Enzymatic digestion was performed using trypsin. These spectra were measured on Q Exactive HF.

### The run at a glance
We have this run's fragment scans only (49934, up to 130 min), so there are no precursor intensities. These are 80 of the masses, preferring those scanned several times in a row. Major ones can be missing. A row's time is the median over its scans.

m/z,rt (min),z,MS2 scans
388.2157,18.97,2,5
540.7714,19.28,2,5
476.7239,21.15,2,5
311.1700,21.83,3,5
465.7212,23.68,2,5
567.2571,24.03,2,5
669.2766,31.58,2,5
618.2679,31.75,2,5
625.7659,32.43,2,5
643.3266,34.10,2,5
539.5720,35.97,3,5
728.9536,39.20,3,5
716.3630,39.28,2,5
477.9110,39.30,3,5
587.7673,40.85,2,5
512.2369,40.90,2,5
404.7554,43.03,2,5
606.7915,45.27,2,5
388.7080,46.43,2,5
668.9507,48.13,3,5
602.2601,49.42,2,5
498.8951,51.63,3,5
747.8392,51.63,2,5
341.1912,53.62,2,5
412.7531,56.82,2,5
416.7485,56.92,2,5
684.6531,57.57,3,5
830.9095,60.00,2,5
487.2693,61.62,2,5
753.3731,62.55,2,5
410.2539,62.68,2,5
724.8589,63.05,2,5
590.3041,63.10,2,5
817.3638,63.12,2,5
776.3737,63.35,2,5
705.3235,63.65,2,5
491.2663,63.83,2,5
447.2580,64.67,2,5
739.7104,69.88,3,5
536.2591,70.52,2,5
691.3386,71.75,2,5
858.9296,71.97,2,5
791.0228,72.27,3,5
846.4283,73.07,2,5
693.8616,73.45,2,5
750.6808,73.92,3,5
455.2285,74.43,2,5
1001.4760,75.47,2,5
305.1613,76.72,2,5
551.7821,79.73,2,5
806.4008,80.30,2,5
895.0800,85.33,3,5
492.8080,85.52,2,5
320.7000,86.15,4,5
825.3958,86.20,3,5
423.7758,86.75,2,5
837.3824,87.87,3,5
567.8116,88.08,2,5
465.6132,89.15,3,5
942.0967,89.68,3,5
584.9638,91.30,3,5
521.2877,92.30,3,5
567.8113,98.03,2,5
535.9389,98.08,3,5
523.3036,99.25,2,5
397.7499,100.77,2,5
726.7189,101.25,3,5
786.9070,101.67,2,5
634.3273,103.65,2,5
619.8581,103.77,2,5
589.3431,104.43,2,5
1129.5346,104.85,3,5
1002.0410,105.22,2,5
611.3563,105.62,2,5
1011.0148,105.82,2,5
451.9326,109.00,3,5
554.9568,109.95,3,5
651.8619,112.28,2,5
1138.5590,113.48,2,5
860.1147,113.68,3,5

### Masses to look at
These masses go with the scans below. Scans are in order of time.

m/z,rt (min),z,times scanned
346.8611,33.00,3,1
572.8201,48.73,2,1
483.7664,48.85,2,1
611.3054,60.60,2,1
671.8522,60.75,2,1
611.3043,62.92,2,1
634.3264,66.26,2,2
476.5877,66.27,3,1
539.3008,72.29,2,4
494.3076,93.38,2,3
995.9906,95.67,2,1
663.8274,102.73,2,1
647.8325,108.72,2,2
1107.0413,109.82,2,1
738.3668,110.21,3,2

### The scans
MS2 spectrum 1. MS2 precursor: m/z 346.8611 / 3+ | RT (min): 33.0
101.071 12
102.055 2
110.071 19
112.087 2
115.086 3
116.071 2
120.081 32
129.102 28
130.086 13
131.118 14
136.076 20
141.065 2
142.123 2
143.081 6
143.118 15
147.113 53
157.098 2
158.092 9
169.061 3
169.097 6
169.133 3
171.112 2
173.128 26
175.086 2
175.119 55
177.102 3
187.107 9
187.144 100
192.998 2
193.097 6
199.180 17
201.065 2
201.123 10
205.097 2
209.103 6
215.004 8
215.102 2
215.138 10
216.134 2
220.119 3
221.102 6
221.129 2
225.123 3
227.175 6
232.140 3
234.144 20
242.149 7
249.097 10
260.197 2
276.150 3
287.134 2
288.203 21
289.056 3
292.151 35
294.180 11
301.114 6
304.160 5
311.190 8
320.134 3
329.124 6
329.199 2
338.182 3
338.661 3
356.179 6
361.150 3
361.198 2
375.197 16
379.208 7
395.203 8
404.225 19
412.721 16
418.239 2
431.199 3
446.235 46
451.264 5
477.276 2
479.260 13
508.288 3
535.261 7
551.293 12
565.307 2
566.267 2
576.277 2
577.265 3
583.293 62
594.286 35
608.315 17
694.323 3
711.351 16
Assignments: 175.12 = y1; 304.16 = y2; 375.20 = y3; 446.24 = y4; 583.29 = y5; 292.15 = y5(2+); 711.35 = y6; 356.18 = y6(2+); 412.72 = y7(2+); 215.14 = b2; 158.09 = y1-17; 287.13 = y2-17; 566.27 = y5-17; 694.32 = y6-17; 187.14 = a2; 115.09 = internal AA-28; 143.08 = internal AA; 199.18 = internal LI-28; 209.10 = internal HA; 227.18 = internal LI; 242.15 = internal IQ; 379.21 = internal IQH; 101.07 = Q immonium; 102.06 = E immonium; 110.07 = H immonium; 112.09 = R-17 immonium
Peptide matches:
- TLIQHAAER (near certain, 99%)

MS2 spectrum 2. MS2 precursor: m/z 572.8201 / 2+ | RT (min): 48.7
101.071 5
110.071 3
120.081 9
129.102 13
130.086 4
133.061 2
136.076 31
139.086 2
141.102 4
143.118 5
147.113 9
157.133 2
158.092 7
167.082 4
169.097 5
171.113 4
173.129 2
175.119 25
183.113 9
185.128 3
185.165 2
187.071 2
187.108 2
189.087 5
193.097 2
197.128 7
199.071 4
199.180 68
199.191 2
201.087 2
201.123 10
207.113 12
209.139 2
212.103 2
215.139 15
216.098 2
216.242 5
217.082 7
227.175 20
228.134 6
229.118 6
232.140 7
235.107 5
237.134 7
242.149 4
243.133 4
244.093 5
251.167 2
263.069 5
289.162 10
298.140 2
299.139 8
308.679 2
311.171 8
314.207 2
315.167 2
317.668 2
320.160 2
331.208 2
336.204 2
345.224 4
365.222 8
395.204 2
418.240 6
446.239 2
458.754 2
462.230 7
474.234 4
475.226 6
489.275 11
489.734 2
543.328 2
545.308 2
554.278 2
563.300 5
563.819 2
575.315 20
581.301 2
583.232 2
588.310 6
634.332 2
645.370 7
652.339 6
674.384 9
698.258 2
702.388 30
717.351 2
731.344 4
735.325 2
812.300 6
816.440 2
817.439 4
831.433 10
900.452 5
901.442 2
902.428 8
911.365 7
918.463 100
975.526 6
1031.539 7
Assignments: 175.12 = y1; 331.21 = y3; 418.24 = y4; 489.28 = y5; 645.37 = y7; 702.39 = y8; 831.43 = y9; 918.46 = y10; 1031.54 = y11; 227.18 = b2; 314.21 = b3; 158.09 = y1-17; 900.45 = y10-18; 901.44 = y10-17; 199.18 = a2; 563.82 = precursor-18(2+); 143.12 = internal VA-28; 171.11 = internal VA; 173.13 = internal IS-28; 183.11 = internal IS-18; 187.07 = internal EG; 189.09 = internal SE-28; 199.07 = internal SE-18; 201.12 = internal IS; 216.10 = internal ASG; 217.08 = internal SE; 228.13 = internal GVA; 244.09 = internal EGG; 315.17 = internal GVAS
Peptide matches:
- IISEGGVASGVR (near certain, 99%)
Further peaks fit a co-eluting peptide: HVVGSTAM[Oxidation]DQVLTEGR (3+, m/z 572.62): 232.14 = y2; 237.13 = b2; 336.20 = b3; 462.23 = y4; 575.32 = y5; 581.30 = b6; 652.34 = b7; 674.38 = y6

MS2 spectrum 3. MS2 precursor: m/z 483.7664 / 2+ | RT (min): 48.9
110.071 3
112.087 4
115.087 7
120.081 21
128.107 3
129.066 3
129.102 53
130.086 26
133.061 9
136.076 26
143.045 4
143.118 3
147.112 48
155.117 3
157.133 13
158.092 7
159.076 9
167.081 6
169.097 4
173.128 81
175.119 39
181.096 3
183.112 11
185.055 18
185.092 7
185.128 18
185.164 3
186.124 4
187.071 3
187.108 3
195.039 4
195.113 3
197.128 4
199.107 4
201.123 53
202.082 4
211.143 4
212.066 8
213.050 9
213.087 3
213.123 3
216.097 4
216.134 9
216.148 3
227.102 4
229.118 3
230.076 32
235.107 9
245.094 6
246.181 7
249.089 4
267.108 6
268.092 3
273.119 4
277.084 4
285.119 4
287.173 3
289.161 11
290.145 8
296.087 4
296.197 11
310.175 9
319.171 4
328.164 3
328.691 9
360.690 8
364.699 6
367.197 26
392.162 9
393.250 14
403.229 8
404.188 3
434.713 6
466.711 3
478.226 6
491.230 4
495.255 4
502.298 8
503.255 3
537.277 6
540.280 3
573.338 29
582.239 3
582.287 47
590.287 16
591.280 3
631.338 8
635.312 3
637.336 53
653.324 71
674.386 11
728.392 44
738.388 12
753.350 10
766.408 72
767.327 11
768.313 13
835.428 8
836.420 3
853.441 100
Assignments: 147.11 = y1; 310.18 = y2; 367.20 = y3; 495.26 = y4; 582.29 = y5; 653.32 = y6; 766.41 = y7; 853.44 = y8; 201.12 = b2; 129.10 = y1-18; 130.09 = y1-17; 478.23 = y4-17; 635.31 = y6-18; 835.43 = y8-18; 836.42 = y8-17; 183.11 = b2-18; 296.20 = b3-18; 173.13 = a2; 157.13 = internal LA-28; 159.08 = internal AS; 185.13 = internal LA; 216.10 = internal SQ; 273.12 = internal SQG; 136.08 = Y immonium
Peptide matches:
- ISLASQGYK (near certain, 99%)
Further peaks fit a co-eluting peptide: DNTPM[Oxidation]FVK (2+, m/z 484.23): 230.08 = b2; 246.18 = y2; 393.25 = y3; 540.28 = y4; 637.34 = y5; 738.39 = y6

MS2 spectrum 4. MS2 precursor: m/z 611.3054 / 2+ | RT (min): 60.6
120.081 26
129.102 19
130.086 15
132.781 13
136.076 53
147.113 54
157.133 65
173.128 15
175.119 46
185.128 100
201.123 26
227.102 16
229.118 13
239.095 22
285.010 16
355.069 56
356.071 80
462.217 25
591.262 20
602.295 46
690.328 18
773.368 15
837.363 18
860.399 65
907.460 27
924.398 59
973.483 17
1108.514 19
Assignments: 147.11 = y1; 462.22 = y4; 591.26 = y5; 690.33 = y6; 837.36 = y7; 924.40 = y8; 1108.51 = y10; 185.13 = b2; 129.10 = y1-18; 130.09 = y1-17; 773.37 = y7-64; 860.40 = y8-64; 973.48 = y9-64; 157.13 = a2; 602.30 = precursor-18(2+); 173.13 = internal LS-28; 201.12 = internal LS; 229.12 = internal VE
Peptide matches:
- IALSM[Oxidation]VEDAEK (near certain, 99%)

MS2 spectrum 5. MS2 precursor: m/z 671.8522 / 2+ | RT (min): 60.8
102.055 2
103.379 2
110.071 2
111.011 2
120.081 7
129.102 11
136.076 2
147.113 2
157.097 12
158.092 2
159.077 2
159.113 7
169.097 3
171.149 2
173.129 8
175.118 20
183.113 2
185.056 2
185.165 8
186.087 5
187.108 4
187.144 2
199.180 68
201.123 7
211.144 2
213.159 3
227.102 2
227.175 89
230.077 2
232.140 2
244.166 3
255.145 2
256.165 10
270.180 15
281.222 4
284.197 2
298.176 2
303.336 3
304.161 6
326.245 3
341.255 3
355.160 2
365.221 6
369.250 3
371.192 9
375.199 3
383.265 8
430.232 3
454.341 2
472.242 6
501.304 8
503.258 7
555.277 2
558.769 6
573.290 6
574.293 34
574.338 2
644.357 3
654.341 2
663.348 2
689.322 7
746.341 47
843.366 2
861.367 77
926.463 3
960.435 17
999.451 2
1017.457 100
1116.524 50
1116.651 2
Assignments: 175.12 = y1; 304.16 = y2; 375.20 = y3; 503.26 = y4; 574.29 = y5; 689.32 = y6; 746.34 = y7; 861.37 = y8; 960.44 = y9; 1017.46 = y10; 1116.52 = y11; 558.77 = y11(2+); 227.18 = b2; 326.25 = b3; 383.27 = b4; 158.09 = y1-17; 999.45 = y10-18; 199.18 = a2; 129.10 = internal VG-28; 157.10 = internal VG; 185.17 = internal LV-28; 213.16 = internal LV; 256.17 = internal VGV; 270.18 = internal LVG; 369.25 = internal LVGV; 371.19 = internal VGVD; 102.06 = E immonium
Peptide matches:
- LLVGVDGDAQAER (near certain, 99%)

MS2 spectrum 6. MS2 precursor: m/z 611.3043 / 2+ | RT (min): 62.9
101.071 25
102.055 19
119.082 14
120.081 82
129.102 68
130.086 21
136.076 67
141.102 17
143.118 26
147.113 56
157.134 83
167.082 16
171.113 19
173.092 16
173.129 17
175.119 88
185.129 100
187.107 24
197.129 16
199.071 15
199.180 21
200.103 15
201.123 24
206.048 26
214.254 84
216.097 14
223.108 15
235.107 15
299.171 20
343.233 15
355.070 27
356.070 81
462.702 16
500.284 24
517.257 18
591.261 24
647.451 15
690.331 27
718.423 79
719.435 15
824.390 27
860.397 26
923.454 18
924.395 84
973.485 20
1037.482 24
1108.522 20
Same precursor as scan 4, but 2 min later. Recurring here: that scan's b2, y1, y5, y6, y8 and y10.
Assignments: 147.11 = y1; 591.26 = y5; 690.33 = y6; 924.40 = y8; 462.70 = y8(2+); 1037.48 = y9; 1108.52 = y10; 185.13 = b2; 129.10 = y1-18; 130.09 = y1-17; 860.40 = y8-64; 973.49 = y9-64; 157.13 = a2; 102.06 = E immonium
Peptide matches:
- IALSM[Oxidation]VEDAEK (near certain, 99%)

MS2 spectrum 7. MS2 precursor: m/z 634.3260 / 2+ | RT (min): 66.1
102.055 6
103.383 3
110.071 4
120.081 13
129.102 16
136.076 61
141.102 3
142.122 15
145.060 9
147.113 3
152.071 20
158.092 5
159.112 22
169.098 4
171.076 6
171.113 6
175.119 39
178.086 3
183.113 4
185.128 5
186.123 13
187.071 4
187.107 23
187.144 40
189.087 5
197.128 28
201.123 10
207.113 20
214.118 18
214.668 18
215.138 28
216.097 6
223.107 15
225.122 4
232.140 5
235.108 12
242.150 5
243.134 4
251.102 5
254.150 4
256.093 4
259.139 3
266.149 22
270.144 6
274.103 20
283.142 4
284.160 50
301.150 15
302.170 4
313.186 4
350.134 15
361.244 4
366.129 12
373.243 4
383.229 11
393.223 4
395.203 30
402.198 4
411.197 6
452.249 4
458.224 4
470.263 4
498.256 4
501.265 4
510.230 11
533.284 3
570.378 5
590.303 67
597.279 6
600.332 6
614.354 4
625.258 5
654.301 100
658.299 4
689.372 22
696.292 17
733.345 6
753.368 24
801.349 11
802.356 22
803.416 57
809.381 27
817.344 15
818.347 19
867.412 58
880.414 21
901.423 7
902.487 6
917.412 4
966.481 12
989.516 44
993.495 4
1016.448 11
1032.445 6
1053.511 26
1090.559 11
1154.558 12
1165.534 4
Assignments: 175.12 = y1; 393.22 = y3; 597.28 = y5; 654.30 = y6; 753.37 = y7; 867.41 = y8; 966.48 = y9; 1053.51 = y10; 1154.56 = y11; 215.14 = b2; 302.17 = b3; 614.35 = b6; 158.09 = y1-17; 533.28 = y5-64; 590.30 = y6-64; 689.37 = y7-64; 803.42 = y8-64; 902.49 = y9-64; 989.52 = y10-64; 1090.56 = y11-64; 197.13 = b2-18; 284.16 = b3-18; 383.23 = b4-18; 498.26 = b5-17; 187.14 = a2; 214.12 = internal VGG; 283.14 = internal SVN-18; 301.15 = internal SVN; 313.19 = internal VNV; 402.20 = internal TSVN; 120.08 = F immonium
Peptide matches:
- ITSVNVGGM[Oxidation]AFR (near certain, 99%)

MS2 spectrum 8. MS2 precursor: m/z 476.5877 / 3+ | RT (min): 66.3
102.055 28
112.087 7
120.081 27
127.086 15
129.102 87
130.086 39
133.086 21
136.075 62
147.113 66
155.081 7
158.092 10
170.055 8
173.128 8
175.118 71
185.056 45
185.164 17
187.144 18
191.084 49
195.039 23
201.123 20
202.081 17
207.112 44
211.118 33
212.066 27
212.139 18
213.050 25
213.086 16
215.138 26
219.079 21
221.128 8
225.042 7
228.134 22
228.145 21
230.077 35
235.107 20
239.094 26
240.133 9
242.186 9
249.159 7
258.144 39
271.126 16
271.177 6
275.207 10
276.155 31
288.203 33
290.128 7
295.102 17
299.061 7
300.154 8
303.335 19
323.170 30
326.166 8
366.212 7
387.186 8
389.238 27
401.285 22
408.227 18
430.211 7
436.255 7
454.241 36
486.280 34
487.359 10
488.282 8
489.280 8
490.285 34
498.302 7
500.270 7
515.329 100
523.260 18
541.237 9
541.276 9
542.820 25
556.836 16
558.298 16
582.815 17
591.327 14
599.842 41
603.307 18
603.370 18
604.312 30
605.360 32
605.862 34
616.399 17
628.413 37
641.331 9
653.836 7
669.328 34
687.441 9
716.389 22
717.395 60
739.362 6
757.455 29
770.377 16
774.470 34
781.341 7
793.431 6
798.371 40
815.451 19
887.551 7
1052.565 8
Assignments: 147.11 = y1; 276.16 = y2; 389.24 = y3; 490.29 = y4; 603.37 = y5; 815.45 = y7; 408.23 = y7(2+); 486.28 = y8(2+); 542.82 = y9(2+); 599.84 = y10(2+); 230.08 = b2; 641.33 = b11(2+); 129.10 = y1-18; 130.09 = y1-17; 258.14 = y2-18; 591.33 = y10-17(2+); 212.07 = b2-18; 213.05 = b2-17; 202.08 = a2; 102.06 = E immonium; 112.09 = R-17 immonium
Peptide matches:
- DNNLRPDLTLEK (near certain, 99%)
Further peaks fit a co-eluting peptide: M[Oxidation]APPQISAEVLKK (3+, m/z 476.60): 219.08 = b2; 275.21 = y2; 487.36 = y4; 616.40 = y5; 687.44 = y6; 774.47 = y7; 887.55 = y8

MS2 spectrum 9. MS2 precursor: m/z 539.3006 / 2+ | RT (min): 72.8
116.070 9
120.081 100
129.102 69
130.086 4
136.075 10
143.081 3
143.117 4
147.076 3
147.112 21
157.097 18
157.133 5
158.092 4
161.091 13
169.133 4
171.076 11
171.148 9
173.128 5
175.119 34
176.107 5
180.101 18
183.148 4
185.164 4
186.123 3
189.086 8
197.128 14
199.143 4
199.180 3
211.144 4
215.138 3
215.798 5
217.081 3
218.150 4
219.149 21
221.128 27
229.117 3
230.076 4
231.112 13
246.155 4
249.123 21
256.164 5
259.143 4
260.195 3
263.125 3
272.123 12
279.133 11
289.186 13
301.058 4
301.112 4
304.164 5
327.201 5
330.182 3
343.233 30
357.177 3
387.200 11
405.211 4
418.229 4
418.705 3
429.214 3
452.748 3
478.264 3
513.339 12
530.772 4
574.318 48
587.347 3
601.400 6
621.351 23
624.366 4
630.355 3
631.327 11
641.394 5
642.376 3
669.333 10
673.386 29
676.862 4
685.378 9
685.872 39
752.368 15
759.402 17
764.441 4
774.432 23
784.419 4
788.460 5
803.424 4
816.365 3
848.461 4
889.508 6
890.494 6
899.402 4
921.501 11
Assignments: 147.11 = y1; 218.15 = y2; 289.19 = y3; 418.23 = y4; 574.32 = y6; 673.39 = y7; 774.43 = y8; 921.50 = y9; 157.10 = b2; 304.16 = b3; 405.21 = b4; 130.09 = y1-17; 387.20 = b4-18; 129.10 = a2; 256.16 = internal VGV; 272.12 = internal EAA; 357.18 = internal GVEA; 120.08 = F immonium
Peptide matches:
- GVFTVGVEAAK (near certain, 99%)

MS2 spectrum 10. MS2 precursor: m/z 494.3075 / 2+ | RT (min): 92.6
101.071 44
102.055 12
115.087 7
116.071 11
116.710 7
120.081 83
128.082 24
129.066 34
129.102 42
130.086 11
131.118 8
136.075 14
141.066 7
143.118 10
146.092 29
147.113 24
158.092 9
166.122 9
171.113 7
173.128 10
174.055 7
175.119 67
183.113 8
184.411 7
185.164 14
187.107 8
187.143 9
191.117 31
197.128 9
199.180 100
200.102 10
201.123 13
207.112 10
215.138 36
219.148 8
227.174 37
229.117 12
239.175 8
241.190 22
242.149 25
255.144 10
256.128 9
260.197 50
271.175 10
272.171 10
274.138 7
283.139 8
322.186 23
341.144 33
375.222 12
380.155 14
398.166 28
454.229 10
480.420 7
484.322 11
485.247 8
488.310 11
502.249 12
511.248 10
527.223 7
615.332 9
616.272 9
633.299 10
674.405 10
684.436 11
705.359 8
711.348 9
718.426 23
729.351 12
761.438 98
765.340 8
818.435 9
Assignments: 147.11 = y1; 260.20 = y2; 375.22 = y3; 488.31 = y4; 674.41 = y6; 761.44 = y7; 227.17 = b2; 129.10 = y1-18; 130.09 = y1-17; 199.18 = a2; 256.13 = internal SSV-18; 274.14 = internal SSV
Peptide matches:
- LLSSVLDIK (near certain, 99%)

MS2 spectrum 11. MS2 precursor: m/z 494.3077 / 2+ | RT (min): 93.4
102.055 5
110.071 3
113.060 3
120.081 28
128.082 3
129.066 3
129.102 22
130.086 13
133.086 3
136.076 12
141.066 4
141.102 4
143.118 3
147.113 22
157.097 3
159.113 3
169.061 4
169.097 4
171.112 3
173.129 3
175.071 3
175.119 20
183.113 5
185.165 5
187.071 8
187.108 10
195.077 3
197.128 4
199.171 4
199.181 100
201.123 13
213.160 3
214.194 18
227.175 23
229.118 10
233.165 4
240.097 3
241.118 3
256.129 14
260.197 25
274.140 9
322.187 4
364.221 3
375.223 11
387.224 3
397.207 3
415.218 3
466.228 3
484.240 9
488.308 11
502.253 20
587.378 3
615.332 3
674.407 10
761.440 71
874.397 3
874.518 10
The same precursor as scan 10. Shared peaks include that scan's b2, y1, y2, y3, y4, y6 and y7.
Assignments: 147.11 = y1; 260.20 = y2; 375.22 = y3; 488.31 = y4; 587.38 = y5; 674.41 = y6; 761.44 = y7; 874.52 = y8; 227.18 = b2; 129.10 = y1-18; 130.09 = y1-17; 199.18 = a2; 159.11 = internal SV-28; 169.10 = internal SV-18; 173.13 = internal LS-28; 175.07 = internal SS; 183.11 = internal LS-18; 185.17 = internal VL-28; 187.11 = internal SV; 201.12 = internal LS; 213.16 = internal VL; 229.12 = internal LD; 256.13 = internal SSV-18; 274.14 = internal SSV; 387.22 = internal LSSV; 415.22 = internal SVLD
Peptide matches:
- LLSSVLDIK (near certain, 99%)

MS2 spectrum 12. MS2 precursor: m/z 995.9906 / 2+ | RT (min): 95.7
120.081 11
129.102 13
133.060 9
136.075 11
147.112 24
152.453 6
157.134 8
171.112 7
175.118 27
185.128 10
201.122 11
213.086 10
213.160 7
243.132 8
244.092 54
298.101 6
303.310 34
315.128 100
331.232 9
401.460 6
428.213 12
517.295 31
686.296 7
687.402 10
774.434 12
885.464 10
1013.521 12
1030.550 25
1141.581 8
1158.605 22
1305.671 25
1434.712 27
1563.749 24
Assignments: 147.11 = y1; 331.23 = y3; 517.30 = y5; 687.40 = y7; 774.43 = y8; 1030.55 = y10; 1158.61 = y11; 1305.67 = y12; 1434.71 = y13; 1563.75 = y14; 244.09 = b2; 315.13 = b3; 428.21 = b4; 686.30 = b6; 129.10 = y1-18; 885.46 = y9-17; 1013.52 = y10-17; 1141.58 = y11-17; 298.10 = b3-17; 157.13 = internal AL-28; 171.11 = internal GL; 185.13 = internal AL; 243.13 = internal LE; 120.08 = F immonium
Peptide matches:
- DQALEEFQQQSGLGEALK (near certain, 99%)

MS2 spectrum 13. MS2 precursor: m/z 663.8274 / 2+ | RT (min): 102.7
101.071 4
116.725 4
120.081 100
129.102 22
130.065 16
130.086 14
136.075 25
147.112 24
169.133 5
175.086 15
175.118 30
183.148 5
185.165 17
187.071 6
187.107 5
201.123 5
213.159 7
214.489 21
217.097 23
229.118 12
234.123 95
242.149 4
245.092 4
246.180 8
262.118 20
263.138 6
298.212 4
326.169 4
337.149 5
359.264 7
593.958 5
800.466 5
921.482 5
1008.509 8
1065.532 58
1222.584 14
Assignments: 147.11 = y1; 246.18 = y2; 359.26 = y3; 921.48 = y7; 1008.51 = y8; 1065.53 = y9; 262.12 = b2; 129.10 = y1-18; 130.09 = y1-17; 245.09 = b2-17; 234.12 = a2; 185.17 = internal LV-28; 213.16 = internal LV; 120.08 = F immonium
Peptide matches:
- NFGSGWTW[Dioxidation]LVK (toss-up, 45%)
- NFGSGW[Dioxidation]TWLVK (toss-up, 45%)
Localization is not certain.

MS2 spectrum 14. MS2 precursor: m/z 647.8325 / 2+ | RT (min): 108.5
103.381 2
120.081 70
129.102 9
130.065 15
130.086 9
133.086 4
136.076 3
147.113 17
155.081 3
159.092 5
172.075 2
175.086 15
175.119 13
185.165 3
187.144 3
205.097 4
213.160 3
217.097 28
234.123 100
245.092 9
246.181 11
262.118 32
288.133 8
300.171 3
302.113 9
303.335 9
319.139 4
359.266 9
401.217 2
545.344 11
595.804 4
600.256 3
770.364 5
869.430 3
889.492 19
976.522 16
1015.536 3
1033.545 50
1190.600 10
Assignments: 147.11 = y1; 246.18 = y2; 359.27 = y3; 545.34 = y4; 889.49 = y7; 976.52 = y8; 1033.55 = y9; 262.12 = b2; 319.14 = b3; 129.10 = y1-18; 130.09 = y1-17; 1015.54 = y9-18; 245.09 = b2-17; 302.11 = b3-17; 234.12 = a2; 185.17 = internal LV-28; 205.10 = internal FG; 213.16 = internal LV; 288.13 = internal WT; 300.17 = internal WL; 401.22 = internal TWL; 120.08 = F immonium; 159.09 = W immonium
Peptide matches:
- NFGSGWTWLVK (near certain, 99%)

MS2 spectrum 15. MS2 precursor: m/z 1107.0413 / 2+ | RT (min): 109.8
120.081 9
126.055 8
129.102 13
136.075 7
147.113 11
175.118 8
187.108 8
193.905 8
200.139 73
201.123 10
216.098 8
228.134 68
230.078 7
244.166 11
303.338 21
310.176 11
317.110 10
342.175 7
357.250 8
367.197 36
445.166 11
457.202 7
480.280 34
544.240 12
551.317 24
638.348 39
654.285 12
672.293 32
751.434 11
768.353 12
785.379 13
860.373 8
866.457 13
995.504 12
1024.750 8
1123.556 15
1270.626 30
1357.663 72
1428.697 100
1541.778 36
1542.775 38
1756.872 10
Assignments: 147.11 = y1; 310.18 = y2; 367.20 = y3; 480.28 = y4; 551.32 = y5; 638.35 = y6; 751.43 = y7; 866.46 = y8; 995.50 = y9; 1123.56 = y10; 1270.63 = y11; 1357.66 = y12; 1428.70 = y13; 1541.78 = y14; 1756.87 = y16; 228.13 = b2; 342.18 = b3; 457.20 = b4; 544.24 = b5; 672.29 = b6; 785.38 = b7; 129.10 = y1-18; 654.29 = b6-18; 768.35 = b7-17; 200.14 = a2; 201.12 = internal LS; 216.10 = internal SQ; 230.08 = internal ND; 317.11 = internal NDS; 445.17 = internal NDSQ; 120.08 = F immonium; 136.08 = Y immonium; 1542.78 = y14 iso1
Peptide matches:
- NLNDSQIASFQEDLSALGYK (near certain, 99%)

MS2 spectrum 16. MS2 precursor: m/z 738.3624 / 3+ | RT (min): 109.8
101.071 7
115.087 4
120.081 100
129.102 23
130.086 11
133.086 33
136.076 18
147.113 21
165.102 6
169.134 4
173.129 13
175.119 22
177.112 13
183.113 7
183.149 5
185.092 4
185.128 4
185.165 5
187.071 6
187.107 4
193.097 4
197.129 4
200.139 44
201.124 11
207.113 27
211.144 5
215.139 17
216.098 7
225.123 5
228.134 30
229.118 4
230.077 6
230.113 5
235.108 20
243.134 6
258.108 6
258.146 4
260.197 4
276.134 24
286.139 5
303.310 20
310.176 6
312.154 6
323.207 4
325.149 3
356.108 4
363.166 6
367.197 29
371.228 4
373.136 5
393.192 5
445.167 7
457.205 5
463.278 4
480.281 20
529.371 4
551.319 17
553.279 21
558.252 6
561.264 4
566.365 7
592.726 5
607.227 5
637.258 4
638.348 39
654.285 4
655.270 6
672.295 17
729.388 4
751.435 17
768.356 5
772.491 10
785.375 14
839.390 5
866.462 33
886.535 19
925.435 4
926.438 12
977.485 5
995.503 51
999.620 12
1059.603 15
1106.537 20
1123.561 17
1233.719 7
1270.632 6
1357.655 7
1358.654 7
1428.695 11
Same neutral mass as scan 15, in a different charge state and at about the same time. The peaks in common include scan 15's y6, y7, y8, y9, y10, y11, y12 and y13.
Assignments: 147.11 = y1; 310.18 = y2; 367.20 = y3; 480.28 = y4; 551.32 = y5; 638.35 = y6; 751.44 = y7; 866.46 = y8; 995.50 = y9; 1123.56 = y10; 1270.63 = y11; 1357.66 = y12; 1428.70 = y13; 228.13 = b2; 457.21 = b4; 672.30 = b6; 785.38 = b7; 129.10 = y1-18; 130.09 = y1-17; 977.49 = y9-18; 1106.54 = y10-17; 553.28 = y10-18(2+); 325.15 = b3-17; 654.29 = b6-18; 655.27 = b6-17; 768.36 = b7-17; 839.39 = b8-17; 925.44 = b9-18; 200.14 = a2; 173.13 = internal LS-28; 183.11 = internal LS-18; 185.13 = internal IA; 201.12 = internal LS; 207.11 = internal SF-28; 216.10 = internal SQ; 229.12 = internal DL; 230.08 = internal ND; 230.11 = internal QE-28; 235.11 = internal SF; 258.11 = internal QE; 276.13 = internal FQ; 363.17 = internal SFQ; 373.14 = internal QED; 445.17 = internal NDSQ; 101.07 = Q immonium; 120.08 = F immonium; 136.08 = Y immonium; 1358.65 = y12 iso1
Peptide matches:
- NLNDSQIASFQEDLSALGYK (near certain, 99%)

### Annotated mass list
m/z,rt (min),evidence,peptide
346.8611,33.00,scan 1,TLIQHAAER
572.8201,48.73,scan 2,IISEGGVASGVR
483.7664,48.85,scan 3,ISLASQGYK
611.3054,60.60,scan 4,IALSM[Oxidation]VEDAEK
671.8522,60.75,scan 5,LLVGVDGDAQAER
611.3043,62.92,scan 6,IALSM[Oxidation]VEDAEK
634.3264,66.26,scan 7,ITSVNVGGM[Oxidation]AFR
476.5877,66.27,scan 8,DNNLRPDLTLEK
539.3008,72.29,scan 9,GVFTVGVEAAK
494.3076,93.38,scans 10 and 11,LLSSVLDIK
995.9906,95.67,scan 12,DQALEEFQQQSGLGEALK
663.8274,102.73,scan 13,NFGSGWTW[Dioxidation]LVK (site uncertain)
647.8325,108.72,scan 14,NFGSGWTWLVK
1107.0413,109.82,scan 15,NLNDSQIASFQEDLSALGYK
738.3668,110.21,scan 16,NLNDSQIASFQEDLSALGYK